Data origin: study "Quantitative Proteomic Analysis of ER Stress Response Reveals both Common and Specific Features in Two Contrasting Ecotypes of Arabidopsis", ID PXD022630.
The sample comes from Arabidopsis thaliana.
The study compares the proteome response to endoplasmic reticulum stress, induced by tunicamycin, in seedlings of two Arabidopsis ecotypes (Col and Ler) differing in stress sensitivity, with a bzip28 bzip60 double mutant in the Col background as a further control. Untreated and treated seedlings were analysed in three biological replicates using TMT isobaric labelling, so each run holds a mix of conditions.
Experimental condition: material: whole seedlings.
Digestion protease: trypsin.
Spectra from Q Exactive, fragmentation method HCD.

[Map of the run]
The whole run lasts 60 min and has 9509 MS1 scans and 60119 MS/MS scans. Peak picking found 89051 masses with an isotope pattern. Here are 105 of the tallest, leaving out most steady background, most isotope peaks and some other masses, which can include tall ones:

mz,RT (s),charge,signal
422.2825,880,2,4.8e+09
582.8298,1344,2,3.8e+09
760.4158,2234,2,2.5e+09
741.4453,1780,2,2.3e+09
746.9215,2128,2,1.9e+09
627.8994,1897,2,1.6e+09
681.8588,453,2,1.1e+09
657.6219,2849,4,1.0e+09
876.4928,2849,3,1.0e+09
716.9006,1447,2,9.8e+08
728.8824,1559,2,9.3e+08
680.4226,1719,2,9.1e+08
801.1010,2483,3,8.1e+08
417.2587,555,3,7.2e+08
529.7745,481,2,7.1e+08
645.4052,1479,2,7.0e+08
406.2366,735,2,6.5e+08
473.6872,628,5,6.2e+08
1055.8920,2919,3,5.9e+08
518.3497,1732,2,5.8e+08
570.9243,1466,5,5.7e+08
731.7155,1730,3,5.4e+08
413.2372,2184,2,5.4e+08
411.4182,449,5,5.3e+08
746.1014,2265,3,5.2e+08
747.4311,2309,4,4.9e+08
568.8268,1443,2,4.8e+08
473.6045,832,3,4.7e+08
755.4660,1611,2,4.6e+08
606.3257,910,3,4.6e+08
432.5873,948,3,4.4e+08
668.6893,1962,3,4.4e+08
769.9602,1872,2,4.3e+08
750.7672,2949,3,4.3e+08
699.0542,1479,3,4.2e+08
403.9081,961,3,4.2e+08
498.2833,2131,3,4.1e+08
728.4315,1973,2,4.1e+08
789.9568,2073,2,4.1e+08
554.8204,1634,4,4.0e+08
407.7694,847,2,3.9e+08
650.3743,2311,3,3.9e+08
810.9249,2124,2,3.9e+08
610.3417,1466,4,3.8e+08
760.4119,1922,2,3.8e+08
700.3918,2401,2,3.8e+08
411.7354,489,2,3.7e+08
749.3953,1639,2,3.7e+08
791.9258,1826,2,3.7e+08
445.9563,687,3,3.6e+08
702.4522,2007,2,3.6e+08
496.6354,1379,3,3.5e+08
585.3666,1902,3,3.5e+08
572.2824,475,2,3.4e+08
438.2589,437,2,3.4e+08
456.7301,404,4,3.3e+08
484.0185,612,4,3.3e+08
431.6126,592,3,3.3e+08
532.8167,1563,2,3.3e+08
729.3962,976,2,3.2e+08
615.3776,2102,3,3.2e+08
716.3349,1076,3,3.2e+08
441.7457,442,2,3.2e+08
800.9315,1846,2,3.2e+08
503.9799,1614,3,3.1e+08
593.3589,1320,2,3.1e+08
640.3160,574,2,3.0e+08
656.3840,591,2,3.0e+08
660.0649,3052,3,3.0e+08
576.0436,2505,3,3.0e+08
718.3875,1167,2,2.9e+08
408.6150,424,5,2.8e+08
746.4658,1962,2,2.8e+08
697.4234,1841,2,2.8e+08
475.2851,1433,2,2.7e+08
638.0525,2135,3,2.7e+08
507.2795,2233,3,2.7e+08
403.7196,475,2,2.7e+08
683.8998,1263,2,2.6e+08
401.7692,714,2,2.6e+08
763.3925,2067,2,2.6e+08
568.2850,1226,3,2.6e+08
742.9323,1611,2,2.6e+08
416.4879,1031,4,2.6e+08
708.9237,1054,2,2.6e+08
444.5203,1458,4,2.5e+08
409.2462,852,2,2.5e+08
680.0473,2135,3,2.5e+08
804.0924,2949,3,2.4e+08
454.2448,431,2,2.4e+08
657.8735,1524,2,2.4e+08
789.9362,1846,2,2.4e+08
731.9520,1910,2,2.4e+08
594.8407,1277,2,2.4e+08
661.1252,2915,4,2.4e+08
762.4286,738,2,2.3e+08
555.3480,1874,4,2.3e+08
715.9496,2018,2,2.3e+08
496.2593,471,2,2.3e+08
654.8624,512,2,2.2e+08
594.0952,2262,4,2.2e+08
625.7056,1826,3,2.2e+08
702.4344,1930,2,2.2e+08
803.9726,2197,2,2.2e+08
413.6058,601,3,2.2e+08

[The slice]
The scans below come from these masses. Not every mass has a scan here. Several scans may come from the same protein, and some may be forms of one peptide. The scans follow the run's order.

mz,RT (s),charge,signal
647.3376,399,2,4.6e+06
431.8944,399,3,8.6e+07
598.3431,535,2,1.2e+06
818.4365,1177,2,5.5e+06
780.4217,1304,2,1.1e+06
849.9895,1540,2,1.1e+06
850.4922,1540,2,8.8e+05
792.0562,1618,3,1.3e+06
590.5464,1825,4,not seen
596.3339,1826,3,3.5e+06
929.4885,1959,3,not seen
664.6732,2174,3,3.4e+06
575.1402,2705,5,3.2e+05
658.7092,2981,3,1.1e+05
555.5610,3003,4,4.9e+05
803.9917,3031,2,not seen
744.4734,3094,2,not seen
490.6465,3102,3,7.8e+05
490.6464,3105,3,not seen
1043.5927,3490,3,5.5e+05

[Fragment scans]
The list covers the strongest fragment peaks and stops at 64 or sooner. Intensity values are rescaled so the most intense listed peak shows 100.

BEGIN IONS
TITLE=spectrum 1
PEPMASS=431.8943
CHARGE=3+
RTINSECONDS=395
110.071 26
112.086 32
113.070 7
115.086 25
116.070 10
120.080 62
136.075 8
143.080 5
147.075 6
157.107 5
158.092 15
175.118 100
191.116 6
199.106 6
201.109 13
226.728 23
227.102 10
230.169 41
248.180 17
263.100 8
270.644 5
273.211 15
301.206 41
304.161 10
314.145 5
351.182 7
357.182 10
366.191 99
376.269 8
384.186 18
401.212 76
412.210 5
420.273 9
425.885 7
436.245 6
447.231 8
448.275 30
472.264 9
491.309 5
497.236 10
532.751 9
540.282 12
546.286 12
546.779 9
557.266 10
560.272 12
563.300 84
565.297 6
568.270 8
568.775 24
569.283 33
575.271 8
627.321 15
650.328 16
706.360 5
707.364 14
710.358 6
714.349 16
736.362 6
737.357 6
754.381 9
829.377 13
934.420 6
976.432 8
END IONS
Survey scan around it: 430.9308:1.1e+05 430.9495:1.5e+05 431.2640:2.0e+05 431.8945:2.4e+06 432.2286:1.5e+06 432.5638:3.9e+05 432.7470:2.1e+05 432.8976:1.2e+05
Peaks accounted for: y1+ +R 175.118; y2+ +E 304.161; y3+ +P 401.212; y3++ 201.109; y6++ +SSR 366.191; y8++ +FD 497.236; b1+ +(tmt)-A 301.206; b2+ +F 448.275; b3+ +D 563.300; b4+ +S 650.328; b5+ +S 737.357; b6++ +R 447.231; b8++ +PE 560.272; y1-H2O+ 157.107; y1-NH3+ 158.092; y3-NH3+ 384.186; y4-NH3+ 540.282; y4-NH3++ 270.644; y5-NH3+ 627.321; y6-NH3+ 714.349; y6-H2O++ 357.182; y7-NH3+ 829.377; y8-NH3+ 976.432; a1+ 273.211; a2+ 420.273; precursor-H2O+++ 425.885; int(PE-CO) 199.106; int(PE) 227.102; int(FD) 263.100; immonium R-NH3 112.086; immonium F 120.080; intact tag 230.169
Call: (tmt)-AFDSSRPER 99%

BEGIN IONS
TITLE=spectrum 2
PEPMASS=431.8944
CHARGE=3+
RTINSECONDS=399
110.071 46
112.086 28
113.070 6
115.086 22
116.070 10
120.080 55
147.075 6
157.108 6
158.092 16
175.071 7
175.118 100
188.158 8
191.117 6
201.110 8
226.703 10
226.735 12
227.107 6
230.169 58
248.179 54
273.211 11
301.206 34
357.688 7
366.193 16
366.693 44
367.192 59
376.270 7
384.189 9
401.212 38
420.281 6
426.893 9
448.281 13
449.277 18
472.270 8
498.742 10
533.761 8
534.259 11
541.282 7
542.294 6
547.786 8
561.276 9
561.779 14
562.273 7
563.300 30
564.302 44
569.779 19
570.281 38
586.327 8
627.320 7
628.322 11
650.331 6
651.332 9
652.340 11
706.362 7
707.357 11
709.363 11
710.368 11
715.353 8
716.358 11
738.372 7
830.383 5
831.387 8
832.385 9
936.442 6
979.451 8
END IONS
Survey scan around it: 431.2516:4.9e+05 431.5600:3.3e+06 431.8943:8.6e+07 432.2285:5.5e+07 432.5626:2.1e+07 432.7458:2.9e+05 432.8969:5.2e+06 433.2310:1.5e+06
Same precursor as scan 1 and at about the same time. Recurring here: scan 1's b1+, b3+, b4+, y1+, y3+, y3++ and y6++.
Peaks accounted for: y1+ +R 175.118; y3+ +PE 401.212; y3++ 201.110; y6++ +SSR 366.193; b1+ +(tmt)-A 301.206; b3+ +FD 563.300; b4+ +S 650.331; y1-H2O+ 157.108; y1-NH3+ 158.092; y3-NH3+ 384.189; y5-NH3+ 627.320; a1+ 273.211; a2+ 420.281; immonium R-NH3 112.086; immonium F 120.080; intact tag 230.169
Call: (tmt)-AFDSSRPER 99%

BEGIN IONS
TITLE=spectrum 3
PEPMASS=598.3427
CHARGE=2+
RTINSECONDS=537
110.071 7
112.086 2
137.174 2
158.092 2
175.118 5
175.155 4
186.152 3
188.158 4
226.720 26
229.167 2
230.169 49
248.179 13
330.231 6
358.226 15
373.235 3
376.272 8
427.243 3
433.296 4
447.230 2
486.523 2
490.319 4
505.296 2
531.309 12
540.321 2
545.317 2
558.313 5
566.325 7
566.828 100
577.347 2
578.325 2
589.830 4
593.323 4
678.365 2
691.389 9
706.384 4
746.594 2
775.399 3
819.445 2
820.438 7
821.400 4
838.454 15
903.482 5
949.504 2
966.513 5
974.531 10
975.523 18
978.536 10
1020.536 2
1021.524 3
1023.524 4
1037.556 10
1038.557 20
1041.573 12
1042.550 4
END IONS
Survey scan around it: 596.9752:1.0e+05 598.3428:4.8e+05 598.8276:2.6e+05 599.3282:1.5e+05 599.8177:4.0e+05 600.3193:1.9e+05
Peaks accounted for: y1+ +K(tmt) 376.272; y2+ +N 490.319; y3+ +S 577.347; y5+ +GG 691.389; y6+ +F 838.454; b1+ +(tmt)-Q 358.226; b2+ +F 505.296; a1+ 330.231; precursor-NH3++ 589.830; intact tag 230.169
Call: (tmt)-QFGGSNK(tmt) 99%

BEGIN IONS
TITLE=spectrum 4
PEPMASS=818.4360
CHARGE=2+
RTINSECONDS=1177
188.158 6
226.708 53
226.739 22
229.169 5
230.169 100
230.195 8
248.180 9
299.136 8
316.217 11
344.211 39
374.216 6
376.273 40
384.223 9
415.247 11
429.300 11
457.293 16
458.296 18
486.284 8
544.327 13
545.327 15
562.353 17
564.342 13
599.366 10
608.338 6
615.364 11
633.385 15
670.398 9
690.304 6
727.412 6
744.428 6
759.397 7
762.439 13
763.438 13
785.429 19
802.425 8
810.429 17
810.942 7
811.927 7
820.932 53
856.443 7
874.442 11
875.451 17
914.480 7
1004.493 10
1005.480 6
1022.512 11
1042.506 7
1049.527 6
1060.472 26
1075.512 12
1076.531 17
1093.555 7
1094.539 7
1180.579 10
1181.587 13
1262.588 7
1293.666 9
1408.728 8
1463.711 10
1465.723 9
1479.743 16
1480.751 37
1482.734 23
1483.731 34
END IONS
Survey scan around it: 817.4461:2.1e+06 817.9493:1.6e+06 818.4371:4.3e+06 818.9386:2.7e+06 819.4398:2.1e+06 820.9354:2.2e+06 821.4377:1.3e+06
Peaks accounted for: y1+ +K(tmt) 376.273; y2+ +W 562.353; y3+ +A 633.385; y4+ +E 762.439; b1+ +(tmt)-N 344.211; b2+ +L 457.293; b3+ +S 544.327; b4+ +A 615.364; b7+ +SGD 874.442; y2-NH3+ 545.327; y4-H2O+ 744.428; y7-NH3+ 1004.493; y8-NH3+ 1075.512; b7-H2O+ 856.443; a1+ 316.217; a2+ 429.300; intact tag 230.169; y7-NH3+ M+1 1005.480
Call: (tmt)-NLSASGDEAWK(tmt) 99%

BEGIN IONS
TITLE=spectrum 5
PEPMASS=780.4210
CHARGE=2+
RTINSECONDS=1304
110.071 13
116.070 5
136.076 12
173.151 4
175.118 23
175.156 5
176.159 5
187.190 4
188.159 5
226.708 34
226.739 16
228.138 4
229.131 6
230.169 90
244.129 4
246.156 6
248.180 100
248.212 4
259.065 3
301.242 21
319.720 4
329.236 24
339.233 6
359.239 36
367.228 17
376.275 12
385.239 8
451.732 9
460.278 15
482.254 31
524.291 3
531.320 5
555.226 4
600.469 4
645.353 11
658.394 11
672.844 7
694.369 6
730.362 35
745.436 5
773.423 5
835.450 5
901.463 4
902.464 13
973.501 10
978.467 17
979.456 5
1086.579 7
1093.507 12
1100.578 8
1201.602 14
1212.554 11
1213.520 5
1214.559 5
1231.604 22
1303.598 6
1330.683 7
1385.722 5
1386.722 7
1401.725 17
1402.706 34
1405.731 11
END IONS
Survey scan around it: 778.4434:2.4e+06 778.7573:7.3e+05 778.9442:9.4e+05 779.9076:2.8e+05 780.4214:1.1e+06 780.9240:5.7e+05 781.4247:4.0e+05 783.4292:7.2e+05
Peaks accounted for: y1+ +R 175.118; y2+ +A 246.156; y3+ +I 359.239; y6+ +AID 658.394; y10+ 1100.578; y11+ +M 1231.604; b1+ +(tmt)-V 329.236; b2+ +M 460.278; b3+ +A 531.320; b4+ +N 645.353; b5+ +Q 773.423; b6+ +E 902.464; b7+ +A 973.501; b8+ +I 1086.579; b9+ +D 1201.602; b11+ +IA 1385.722; y2-NH3+ 229.131; y11-NH3+ 1214.559; a1+ 301.242; intact tag 230.169; b11+ M+1 1386.722
Call: (tmt)-VMANQEAIDIAR 99%

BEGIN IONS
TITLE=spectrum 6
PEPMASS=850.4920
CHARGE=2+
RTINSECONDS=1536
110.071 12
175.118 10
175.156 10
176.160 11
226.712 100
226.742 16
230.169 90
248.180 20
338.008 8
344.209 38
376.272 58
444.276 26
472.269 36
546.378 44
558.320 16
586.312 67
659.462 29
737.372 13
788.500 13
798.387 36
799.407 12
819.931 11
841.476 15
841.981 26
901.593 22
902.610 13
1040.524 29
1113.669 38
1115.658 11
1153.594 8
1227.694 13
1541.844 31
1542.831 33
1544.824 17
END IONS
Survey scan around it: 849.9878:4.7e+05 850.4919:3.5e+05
Peaks accounted for: y1+ +K(tmt) 376.272; y3+ +GI 546.378; y4+ +I 659.462; y5+ +E 788.500; y6+ +L 901.593; y8+ +PD 1113.669; y9+ +N 1227.694; b1+ +(tmt)-N 344.209; b2+ +Q 472.269; b3+ +N 586.312; b5+ +PD 798.387; b7+ +LE 1040.524; b8+ +I 1153.594; a2+ 444.276; a3+ 558.320; precursor-NH3++ 841.476; intact tag 230.169; precursor-NH3++ M+1 841.981; y6+ M+1 902.610
Call: (tmt)-NQNPDLEIGIK(tmt) at M+1 99%

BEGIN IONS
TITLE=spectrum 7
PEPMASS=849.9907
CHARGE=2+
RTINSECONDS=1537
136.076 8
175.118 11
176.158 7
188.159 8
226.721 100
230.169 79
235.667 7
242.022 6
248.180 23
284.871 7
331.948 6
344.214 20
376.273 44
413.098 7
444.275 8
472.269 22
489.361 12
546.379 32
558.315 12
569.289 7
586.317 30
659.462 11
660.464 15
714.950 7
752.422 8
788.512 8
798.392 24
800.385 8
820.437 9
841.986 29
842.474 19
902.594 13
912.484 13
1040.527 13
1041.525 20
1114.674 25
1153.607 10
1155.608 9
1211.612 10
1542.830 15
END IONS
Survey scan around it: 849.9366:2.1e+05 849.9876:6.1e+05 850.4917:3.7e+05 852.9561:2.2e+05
Peaks accounted for: y1+ +K(tmt) 376.273; y2+ +I 489.361; y3+ +G 546.379; y4+ +I 659.462; y5+ +E 788.512; b1+ +(tmt)-N 344.214; b2+ +Q 472.269; b3+ +N 586.317; b5+ +PD 798.392; b7+ +LE 1040.527; b8+ +I 1153.607; b3-NH3+ 569.289; a2+ 444.275; a3+ 558.315; intact tag 230.169
Call: (tmt)-NQNPDLEIGIK(tmt) 99%

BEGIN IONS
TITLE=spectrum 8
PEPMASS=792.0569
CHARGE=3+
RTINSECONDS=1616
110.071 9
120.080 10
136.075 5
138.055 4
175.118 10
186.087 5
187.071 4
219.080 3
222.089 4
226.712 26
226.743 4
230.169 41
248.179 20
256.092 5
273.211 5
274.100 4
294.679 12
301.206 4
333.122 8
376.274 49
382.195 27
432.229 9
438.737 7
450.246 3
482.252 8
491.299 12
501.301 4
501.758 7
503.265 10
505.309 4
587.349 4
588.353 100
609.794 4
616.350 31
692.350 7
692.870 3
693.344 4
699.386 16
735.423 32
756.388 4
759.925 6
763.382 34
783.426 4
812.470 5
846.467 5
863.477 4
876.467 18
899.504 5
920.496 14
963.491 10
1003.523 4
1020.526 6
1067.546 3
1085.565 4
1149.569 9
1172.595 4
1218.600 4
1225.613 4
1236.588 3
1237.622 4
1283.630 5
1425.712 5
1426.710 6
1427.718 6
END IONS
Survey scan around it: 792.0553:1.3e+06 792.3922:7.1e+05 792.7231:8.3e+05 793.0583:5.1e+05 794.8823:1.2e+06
Peaks accounted for: y1+ +K(tmt) 376.274; y2+ +D 491.299; y3+ +P 588.353; y3++ 294.679; y4+ +F 735.423; y5+ +Q 863.477; y6+ +G 920.496; y7+ +M(ox) 1067.546; y9+ +SA 1225.613; b2+ +(tmt)-SD 432.229; b3+ +A 503.265; b4+ +L 616.350; b5+ +M(ox) 763.382; b6+ +L 876.467; b7+ +S 963.491; b8+ +G 1020.526; b9+ +E 1149.569; b10+ +S 1236.588; y5-NH3+ 846.467; y7-CH4SO+ 1003.523; b5-CH4SO+ 699.386; b6-CH4SO+ 812.470; b7-CH4SO+ 899.504; b9-CH4SO+ 1085.565; b10-CH4SO+ 1172.595; b10-H2O+ 1218.600; int(GQ) 186.087; int(DA) 187.071; int(AM(ox)) 219.080; int(SGE-H2O) 256.092; int(SGE) 274.100; int(M(ox)GQ) 333.122; immonium F 120.080; intact tag 230.169
Call: (tmt)-SDALM(ox)LSGESAM(ox)GQFPDK(tmt) 99%

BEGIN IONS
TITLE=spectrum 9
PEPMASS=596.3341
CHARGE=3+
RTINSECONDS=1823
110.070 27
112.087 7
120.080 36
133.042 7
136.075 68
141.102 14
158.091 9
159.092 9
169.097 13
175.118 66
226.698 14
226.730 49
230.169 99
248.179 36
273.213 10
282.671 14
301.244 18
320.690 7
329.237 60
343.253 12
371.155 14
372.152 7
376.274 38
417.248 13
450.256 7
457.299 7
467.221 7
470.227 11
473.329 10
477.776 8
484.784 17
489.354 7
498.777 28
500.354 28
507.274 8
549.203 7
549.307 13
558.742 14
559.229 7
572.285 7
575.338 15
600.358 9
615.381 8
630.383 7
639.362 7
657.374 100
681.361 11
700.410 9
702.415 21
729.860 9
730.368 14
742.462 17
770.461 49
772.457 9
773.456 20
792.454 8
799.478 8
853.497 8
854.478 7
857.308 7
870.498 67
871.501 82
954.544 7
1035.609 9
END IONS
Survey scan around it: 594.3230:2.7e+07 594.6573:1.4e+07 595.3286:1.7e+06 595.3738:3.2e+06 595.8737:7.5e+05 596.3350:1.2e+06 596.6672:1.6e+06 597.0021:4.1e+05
Peaks accounted for: y1+ +R 175.118; y4+ +VLI 500.354; y5+ +D 615.381; y6+ +S 702.415; y7+ +A 773.456; y8+ +P 870.498; y13++ 681.361; b1+ +(tmt)-V 329.237; b4+ +PSS 600.358; b5+ +G 657.374; b6+ +L 770.461; y1-NH3+ 158.091; b5-H2O+ 639.362; b7-CH4SO+ 853.497; a1+ 301.244; a6+ 742.462; int(PASD) 371.155; int(PASDV) 470.227; immonium R-NH3 112.087; intact tag 230.169; int(PASD) M+1 372.152
Call: (tmt)-VPSSGLM(ox)PASDVLIR 99%

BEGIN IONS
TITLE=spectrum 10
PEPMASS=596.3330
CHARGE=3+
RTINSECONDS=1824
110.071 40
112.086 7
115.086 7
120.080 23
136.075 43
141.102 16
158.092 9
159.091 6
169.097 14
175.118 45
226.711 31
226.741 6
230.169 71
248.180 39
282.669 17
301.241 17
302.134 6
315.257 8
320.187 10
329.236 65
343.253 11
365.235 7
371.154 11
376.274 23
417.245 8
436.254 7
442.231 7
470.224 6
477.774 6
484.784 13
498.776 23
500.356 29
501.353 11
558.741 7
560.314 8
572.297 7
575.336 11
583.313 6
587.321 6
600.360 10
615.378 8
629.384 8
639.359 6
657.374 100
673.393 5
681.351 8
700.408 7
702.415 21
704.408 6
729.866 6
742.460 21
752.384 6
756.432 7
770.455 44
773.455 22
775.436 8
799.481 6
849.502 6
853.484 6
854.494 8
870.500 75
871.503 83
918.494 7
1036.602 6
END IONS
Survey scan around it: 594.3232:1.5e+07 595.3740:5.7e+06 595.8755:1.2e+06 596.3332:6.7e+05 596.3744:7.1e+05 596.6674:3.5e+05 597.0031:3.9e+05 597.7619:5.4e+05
Same precursor as scan 9 and at about the same time. Recurring here: scan 9's b6+, y1+, y4+, y5+, y6+, y7+, y8+ and y13++.
Peaks accounted for: y1+ +R 175.118; y4+ +VLI 500.356; y5+ +D 615.378; y6+ +S 702.415; y7+ +A 773.455; y8+ +P 870.500; y13++ 681.351; y14++ +P 729.866; b1+ +(tmt)-V 329.236; b4+ +PSS 600.360; b5+ +G 657.374; b6+ +L 770.455; y1-NH3+ 158.092; y7-NH3+ 756.432; y8-NH3+ 853.484; b5-H2O+ 639.359; a1+ 301.241; a5+ 629.384; a6+ 742.460; int(PA-CO) 141.102; int(PA) 169.097; int(SDV) 302.134; int(PASD) 371.154; int(PSSGL) 442.231; int(PASDV) 470.224; int(PASDVL) 583.313; immonium R-NH3 112.086; intact tag 230.169; y4+ M+1 501.353; y8+ M+1 871.503
Call: (tmt)-VPSSGLM(ox)PASDVLIR 99%

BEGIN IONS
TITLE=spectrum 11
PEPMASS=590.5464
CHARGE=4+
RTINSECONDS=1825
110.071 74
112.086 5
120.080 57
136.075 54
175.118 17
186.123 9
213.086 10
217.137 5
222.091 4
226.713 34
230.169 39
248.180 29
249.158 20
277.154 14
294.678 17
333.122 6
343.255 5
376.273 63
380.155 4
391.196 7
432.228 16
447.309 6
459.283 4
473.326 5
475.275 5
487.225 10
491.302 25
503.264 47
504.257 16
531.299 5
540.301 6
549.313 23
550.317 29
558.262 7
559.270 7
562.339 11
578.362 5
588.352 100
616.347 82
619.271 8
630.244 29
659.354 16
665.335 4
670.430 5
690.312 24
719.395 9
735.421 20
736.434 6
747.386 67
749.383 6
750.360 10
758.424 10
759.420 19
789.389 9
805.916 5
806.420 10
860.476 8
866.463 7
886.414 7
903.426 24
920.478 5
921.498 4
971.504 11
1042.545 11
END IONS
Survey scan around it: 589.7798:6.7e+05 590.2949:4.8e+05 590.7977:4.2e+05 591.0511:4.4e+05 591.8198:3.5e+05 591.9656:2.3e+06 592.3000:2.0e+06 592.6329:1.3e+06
Peaks accounted for: y1+ +K(tmt) 376.273; y2+ +D 491.302; y3+ +P 588.352; y3++ 294.678; y4+ +F 735.421; b2+ +(tmt)-SD 432.228; b3+ +A 503.264; b4+ +L 616.347; b5+ +M 747.386; b6+ +L 860.476; a3+ 475.275; a5+ 719.395; int(PD) 213.086; int(M(ox)GQ) 333.122; immonium F 120.080; intact tag 230.169; y4+ M+1 736.434
Call: (tmt)-SDALMLSGESAM(ox)GQFPDK(tmt) at M+1 98%

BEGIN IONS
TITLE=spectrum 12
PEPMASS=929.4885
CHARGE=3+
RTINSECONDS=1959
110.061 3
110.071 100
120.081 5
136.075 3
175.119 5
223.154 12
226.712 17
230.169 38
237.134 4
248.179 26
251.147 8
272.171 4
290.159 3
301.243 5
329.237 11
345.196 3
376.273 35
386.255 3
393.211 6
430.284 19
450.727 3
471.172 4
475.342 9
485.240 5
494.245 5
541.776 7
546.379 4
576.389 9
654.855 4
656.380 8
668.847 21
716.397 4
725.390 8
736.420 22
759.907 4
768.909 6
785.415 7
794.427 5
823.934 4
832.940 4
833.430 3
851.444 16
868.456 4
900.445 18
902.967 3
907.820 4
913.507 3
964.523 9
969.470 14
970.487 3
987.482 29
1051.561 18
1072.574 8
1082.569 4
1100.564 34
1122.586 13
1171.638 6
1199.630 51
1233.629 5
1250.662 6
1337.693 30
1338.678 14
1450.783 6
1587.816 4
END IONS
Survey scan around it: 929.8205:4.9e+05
Peaks accounted for: y1+ +K(tmt) 376.273; y2+ +V 475.342; y3+ +T 576.389; y4+ +C(cam) 736.420; y5+ +D 851.444; y6+ +L 964.523; y7+ +S 1051.561; y8+ +A 1122.586; y9+ +Q 1250.662; y10+ +S 1337.693; y11+ +I 1450.783; y12+ +H 1587.816; y12++ 794.427; b1+ +(tmt)-V 329.237; b2+ +T 430.284; b4+ +PE 656.380; b5+ +E 785.415; b6+ +D 900.445; b7+ +S 987.482; b8+ +L 1100.564; b9+ +V 1199.630; b10++ +H 668.847; b11++ +I 725.390; b12++ +S 768.909; b13++ +Q 832.940; b14++ +A 868.456; y5-H2O+ 833.430; y9-NH3+ 1233.629; b7-H2O+ 969.470; b8-H2O+ 1082.569; b12-H2O++ 759.907; b13-H2O++ 823.934; b15-H2O++ 902.967; a1+ 301.243; a8+ 1072.574; a9+ 1171.638; int(HI-CO) 223.154; int(VH) 237.134; int(HI) 251.147; int(PEED) 471.172; immonium H 110.071; intact tag 230.169; b7-H2O+ M+1 970.487; y10+ M+1 1338.678
Call: (tmt)-VTPEEDSLVHISQASLDC(cam)TVK(tmt) 99%

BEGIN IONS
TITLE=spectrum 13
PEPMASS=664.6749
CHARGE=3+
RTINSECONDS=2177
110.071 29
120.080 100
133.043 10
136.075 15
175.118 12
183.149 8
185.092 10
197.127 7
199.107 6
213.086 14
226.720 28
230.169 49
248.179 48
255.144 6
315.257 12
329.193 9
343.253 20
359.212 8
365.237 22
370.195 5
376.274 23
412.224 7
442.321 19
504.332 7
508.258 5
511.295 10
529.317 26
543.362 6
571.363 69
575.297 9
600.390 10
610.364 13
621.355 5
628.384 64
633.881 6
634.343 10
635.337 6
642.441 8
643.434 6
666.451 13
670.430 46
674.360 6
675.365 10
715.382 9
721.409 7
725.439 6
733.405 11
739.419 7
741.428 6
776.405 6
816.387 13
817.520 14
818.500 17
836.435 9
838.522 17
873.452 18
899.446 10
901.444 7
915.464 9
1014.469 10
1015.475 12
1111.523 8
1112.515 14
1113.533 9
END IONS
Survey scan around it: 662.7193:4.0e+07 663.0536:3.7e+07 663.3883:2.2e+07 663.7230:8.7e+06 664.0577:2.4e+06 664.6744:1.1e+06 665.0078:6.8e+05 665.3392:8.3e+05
Peaks accounted for: y1+ +R 175.118; y3+ +GP 329.193; y5+ +VM(ox) 575.297; y6+ +V 674.360; b1+ +(tmt)-L 343.253; b2+ +V 442.321; b3+ +E 571.363; b4+ +V 670.430; y2-NH3+ 255.144; y4-CH4SO+ 412.224; y5-CH4SO+ 511.295; y6-CH4SO+ 610.364; y8-CH4SO+ 899.446; y9-CH4SO+ 1014.469; y10-CH4SO+ 1111.523; y14-H2O++ 816.387; a1+ 315.257; a3+ 543.362; a4+ 642.441; immonium F 120.080; immonium C(cam) 133.043; intact tag 230.169; a4+ M+1 643.434; y9-CH4SO+ M+1 1015.475
Call: (tmt)-LVEVFPDC(cam)EVVM(ox)GPR 99%

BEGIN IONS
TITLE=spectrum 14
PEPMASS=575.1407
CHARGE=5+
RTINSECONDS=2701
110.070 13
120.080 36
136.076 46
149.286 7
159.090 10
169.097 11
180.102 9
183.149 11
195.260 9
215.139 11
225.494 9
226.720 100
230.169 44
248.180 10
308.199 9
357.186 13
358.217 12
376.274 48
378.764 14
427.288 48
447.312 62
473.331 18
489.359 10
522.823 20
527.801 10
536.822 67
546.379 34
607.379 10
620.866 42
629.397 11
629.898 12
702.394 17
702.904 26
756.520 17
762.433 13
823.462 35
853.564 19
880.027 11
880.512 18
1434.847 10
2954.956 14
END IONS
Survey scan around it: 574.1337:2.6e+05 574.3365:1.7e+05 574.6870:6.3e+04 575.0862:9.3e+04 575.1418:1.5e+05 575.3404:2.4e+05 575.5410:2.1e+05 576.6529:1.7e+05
Peaks accounted for: y1+ +K(tmt) 376.274; y2+ +A 447.312; y3+ +V 546.379; y5+ +PL 756.520; y5++ 378.764; y6+ +P 853.564; y6++ 427.288; b5++ 536.822; b7++ +PA 620.866; b8++ +Y 702.394; b10++ +LE 823.462; int(PA) 169.097; int(PPL) 308.199; immonium Y 136.076; intact tag 230.169; b8++ M+1 702.904
Call: (tmt)-EELNK(tmt)PAYLEILM(ox)PPLVAK(tmt) 99%

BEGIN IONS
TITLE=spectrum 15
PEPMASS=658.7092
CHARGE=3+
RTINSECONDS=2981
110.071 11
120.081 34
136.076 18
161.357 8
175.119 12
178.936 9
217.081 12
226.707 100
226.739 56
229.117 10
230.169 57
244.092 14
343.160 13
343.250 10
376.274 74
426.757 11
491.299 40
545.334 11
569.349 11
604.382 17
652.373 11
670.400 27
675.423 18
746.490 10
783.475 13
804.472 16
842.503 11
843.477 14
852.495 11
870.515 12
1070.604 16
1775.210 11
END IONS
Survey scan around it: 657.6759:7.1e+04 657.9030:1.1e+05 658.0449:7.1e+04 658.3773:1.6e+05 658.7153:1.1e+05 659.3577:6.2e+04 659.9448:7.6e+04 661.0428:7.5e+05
Peaks accounted for: y1+ +K(tmt) 376.274; y2+ +D 491.299; y3+ +L 604.382; y4+ +A 675.423; y5+ +E 804.472; y10++ 652.373; b1+ +(tmt)-L 343.250; b3+ +PE 569.349; b4+ +T 670.400; b5+ +L 783.475; b6+ +S 870.515; b8+ +EA 1070.604; b6-H2O+ 852.495; intact tag 230.169
Call: (tmt)-LPETLSEAVEALDK(tmt) at M+1 99%

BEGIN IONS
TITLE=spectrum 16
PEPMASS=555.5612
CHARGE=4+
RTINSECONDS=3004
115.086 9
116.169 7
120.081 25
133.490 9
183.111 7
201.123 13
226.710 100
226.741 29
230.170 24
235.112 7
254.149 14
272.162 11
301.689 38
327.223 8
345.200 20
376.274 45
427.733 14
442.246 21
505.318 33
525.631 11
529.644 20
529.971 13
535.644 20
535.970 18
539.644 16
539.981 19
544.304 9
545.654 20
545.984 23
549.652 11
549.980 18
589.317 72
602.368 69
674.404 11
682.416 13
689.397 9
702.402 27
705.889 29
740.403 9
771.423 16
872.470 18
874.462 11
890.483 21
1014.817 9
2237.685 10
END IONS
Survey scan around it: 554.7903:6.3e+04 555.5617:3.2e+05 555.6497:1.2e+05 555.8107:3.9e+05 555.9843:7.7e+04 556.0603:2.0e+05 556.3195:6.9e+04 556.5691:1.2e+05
Peaks accounted for: y1+ +K(tmt) 376.274; y2+ +E 505.318; y3+ +P 602.368; y3++ 301.689; y4+ +S 689.397; b1+ +(tmt)-D 345.200; b2+ +P 442.246; b3+ +F 589.317; b4+ +L 702.402; b6+ +ST 890.483; b5-H2O+ 771.423; b6-H2O+ 872.470; a4+ 674.404; int(LS-H2O) 183.111; int(LS) 201.123; int(LAS-H2O) 254.149; int(LAS) 272.162; immonium F 120.081; intact tag 230.170
Call: (tmt)-DPFLSTLASIAANSPEK(tmt) 99%

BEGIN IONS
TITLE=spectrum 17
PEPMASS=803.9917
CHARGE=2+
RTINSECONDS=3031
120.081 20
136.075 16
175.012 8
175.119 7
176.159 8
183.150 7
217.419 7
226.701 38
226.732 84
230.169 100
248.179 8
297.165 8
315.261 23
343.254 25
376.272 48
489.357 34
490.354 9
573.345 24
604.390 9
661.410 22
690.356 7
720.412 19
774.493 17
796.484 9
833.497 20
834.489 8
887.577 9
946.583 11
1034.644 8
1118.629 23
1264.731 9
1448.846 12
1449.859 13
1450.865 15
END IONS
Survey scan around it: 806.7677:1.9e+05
Peaks accounted for: y1+ +K(tmt) 376.272; y2+ +L 489.357; y3+ +D 604.390; y4+ +G 661.410; y5+ +L 774.493; y6+ +L 887.577; y7+ +F 1034.644; y9+ +TE 1264.731; b1+ +(tmt)-I 343.254; b3+ +TE 573.345; b4+ +F 720.412; b5+ +L 833.497; b6+ +L 946.583; b8+ +GD 1118.629; a1+ 315.261; immonium F 120.081; intact tag 230.169; y2+ M+1 490.354; b5+ M+1 834.489
Call: (tmt)-ITEFLLGDLK(tmt) 99%

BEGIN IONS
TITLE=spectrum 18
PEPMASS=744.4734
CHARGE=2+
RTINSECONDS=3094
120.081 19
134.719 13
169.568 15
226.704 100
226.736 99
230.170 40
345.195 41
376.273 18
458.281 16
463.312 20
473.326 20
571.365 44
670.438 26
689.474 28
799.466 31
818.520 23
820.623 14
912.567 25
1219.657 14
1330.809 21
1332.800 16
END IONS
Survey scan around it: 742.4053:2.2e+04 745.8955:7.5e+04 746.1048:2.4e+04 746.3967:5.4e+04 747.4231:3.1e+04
Peaks accounted for: y1+ +K(tmt) 376.273; y2+ +S 463.312; y4+ +LL 689.474; y5+ +E 818.520; b1+ +(tmt)-D 345.195; b2+ +I 458.281; b3+ +L 571.365; b4+ +V 670.438; b5+ +E 799.466; b6+ +L 912.567; intact tag 230.170
Call: (tmt)-DILVELLSK(tmt) 99%

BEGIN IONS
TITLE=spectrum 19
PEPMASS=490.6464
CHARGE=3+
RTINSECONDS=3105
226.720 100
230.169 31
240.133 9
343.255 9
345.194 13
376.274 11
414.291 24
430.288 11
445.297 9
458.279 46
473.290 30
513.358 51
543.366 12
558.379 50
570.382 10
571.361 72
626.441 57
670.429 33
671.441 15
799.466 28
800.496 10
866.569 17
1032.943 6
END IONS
Against scan 18, this peptide measures about 18.01 Da lighter. The peaks in common include that scan's b1+, b2+, b3+, b4+, b5+ and y1+. Shifted by that mass: that scan's y2+ to 445.297, y5+ to 800.496.
Peaks accounted for: y1+ +K(tmt) 376.274; y2+ +S(-h2o) 445.297; y3+ +L 558.379; y5+ +EL 800.496; b1+ +(tmt)-D 345.194; b2+ +I 458.279; b3+ +L 571.361; b4+ +V 670.429; b5+ +E 799.466; a2+ 430.288; a3+ 543.366; intact tag 230.169; b4+ M+1 671.441
Call: (tmt)-DILVELLS(-h2o)K(tmt) 90%

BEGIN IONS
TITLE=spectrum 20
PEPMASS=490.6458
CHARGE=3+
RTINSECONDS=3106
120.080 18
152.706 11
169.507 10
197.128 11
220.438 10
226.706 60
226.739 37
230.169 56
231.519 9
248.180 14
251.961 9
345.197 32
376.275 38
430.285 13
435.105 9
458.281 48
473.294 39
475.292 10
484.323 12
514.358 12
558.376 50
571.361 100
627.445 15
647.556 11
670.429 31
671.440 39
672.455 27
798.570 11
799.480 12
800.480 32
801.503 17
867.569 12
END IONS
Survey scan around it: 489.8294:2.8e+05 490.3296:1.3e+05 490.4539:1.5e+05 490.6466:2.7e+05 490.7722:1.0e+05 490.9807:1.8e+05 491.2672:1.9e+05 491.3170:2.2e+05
Same precursor as scan 19 and at about the same time. Shared peaks include that scan's b1+, b2+, b3+, b4+, b5+, y1+, y3+ and y5+.
Peaks accounted for: y1+ +K(tmt) 376.275; y3+ +LS(-h2o) 558.376; y4+ +L 671.440; y5+ +E 800.480; b1+ +(tmt)-D 345.197; b2+ +I 458.281; b3+ +L 571.361; b4+ +V 670.429; b5+ +E 799.480; a2+ 430.285; intact tag 230.169; y4+ M+1 672.455
Call: (tmt)-DILVELLS(-h2o)K(tmt) 90%

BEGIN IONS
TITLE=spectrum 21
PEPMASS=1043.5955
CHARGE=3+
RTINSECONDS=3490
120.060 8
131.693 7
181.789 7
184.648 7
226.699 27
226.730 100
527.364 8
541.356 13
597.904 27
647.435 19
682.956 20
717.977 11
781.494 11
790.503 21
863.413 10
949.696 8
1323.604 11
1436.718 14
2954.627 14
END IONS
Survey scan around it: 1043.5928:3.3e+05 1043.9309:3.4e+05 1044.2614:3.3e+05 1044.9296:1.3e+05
Peaks accounted for: y7+ 863.413; y11+ 1323.604; y12+ +L 1436.718; b6++ 541.356; b7++ +I 597.904; b8++ +V 647.435; b9++ +A 682.956; b11++ +SQ 790.503; b23+ 2954.627; b10-NH3++ 717.977; b11-H2O++ 781.494
Call: (tmt)-ALNK(tmt)PVIVASQLLESMIEYPTPTR 90%

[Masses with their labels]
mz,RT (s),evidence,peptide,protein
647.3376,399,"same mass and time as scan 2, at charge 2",(tmt)-AFDSSRPER,PKP1
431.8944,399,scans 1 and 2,(tmt)-AFDSSRPER,PKP1
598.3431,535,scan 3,(tmt)-QFGGSNK(tmt),HDT2 (A0A178UG20)
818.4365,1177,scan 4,(tmt)-NLSASGDEAWK(tmt),TRN1
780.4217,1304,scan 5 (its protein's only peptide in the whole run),(tmt)-VMANQEAIDIAR,At1g34750 (rests on one peptide)
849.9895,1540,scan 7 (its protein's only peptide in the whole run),(tmt)-NQNPDLEIGIK(tmt),UGT73B5 (rests on one peptide)
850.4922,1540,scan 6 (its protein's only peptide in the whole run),(tmt)-NQNPDLEIGIK(tmt) at M+1,UGT73B5 (rests on one peptide)
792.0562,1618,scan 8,(tmt)-SDALM(ox)LSGESAM(ox)GQFPDK(tmt),PKP1
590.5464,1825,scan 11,(tmt)-SDALMLSGESAM(ox)GQFPDK(tmt) at M+1,PKP1
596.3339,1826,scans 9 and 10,(tmt)-VPSSGLM(ox)PASDVLIR,CLPR3
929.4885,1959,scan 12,(tmt)-VTPEEDSLVHISQASLDC(cam)TVK(tmt),HDT2 (A0A178UG20)
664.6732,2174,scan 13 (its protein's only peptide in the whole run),(tmt)-LVEVFPDC(cam)EVVM(ox)GPR,RH50 (rests on one peptide)
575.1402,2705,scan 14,(tmt)-EELNK(tmt)PAYLEILM(ox)PPLVAK(tmt),TRN1
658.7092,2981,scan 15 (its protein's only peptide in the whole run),(tmt)-LPETLSEAVEALDK(tmt) at M+1,hypothetical protein (A0A7G2EWY9) (rests on one peptide)
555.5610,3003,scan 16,(tmt)-DPFLSTLASIAANSPEK(tmt),CLPR3
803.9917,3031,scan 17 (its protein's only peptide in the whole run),(tmt)-ITEFLLGDLK(tmt),Mitochondrial import inner membrane translocase subunit TIM50 (Q9LRQ0) (rests on one peptide)
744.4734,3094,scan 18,(tmt)-DILVELLSK(tmt),CLPR3
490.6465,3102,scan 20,(tmt)-DILVELLS(-h2o)K(tmt),CLPR3
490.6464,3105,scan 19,(tmt)-DILVELLS(-h2o)K(tmt),CLPR3
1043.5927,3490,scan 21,(tmt)-ALNK(tmt)PVIVASQLLESMIEYPTPTR,PKP1

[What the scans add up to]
- Scans 1, 2, 8, 11 and 21: 3 peptides of Plastidial pyruvate kinase 1, chloroplastic (PKP1, Q9LIK0). These scans cover residues 212-220, 393-416 and 430-447 of its 596 residues.
- Scans 3 and 12: 2 peptides of HDT2 (AXX17_At5g22080, A0A178UG20). These scans cover residues 16-36 and 288-294 of its 305 residues.
- Scans 4 and 14: 2 peptides of Transportin-1 (TRN1, Q8H0U4). These scans cover residues 398-408 and 554-572 of its 891 residues.
- Scans 9, 10, 16, 18, 19 and 20: 3 peptides of ATP-dependent Clp protease proteolytic subunit-related protein 3, chloroplastic (CLPR3, Q8L770). These scans cover residues 59-75, 238-252 and 261-269 of its 330 residues.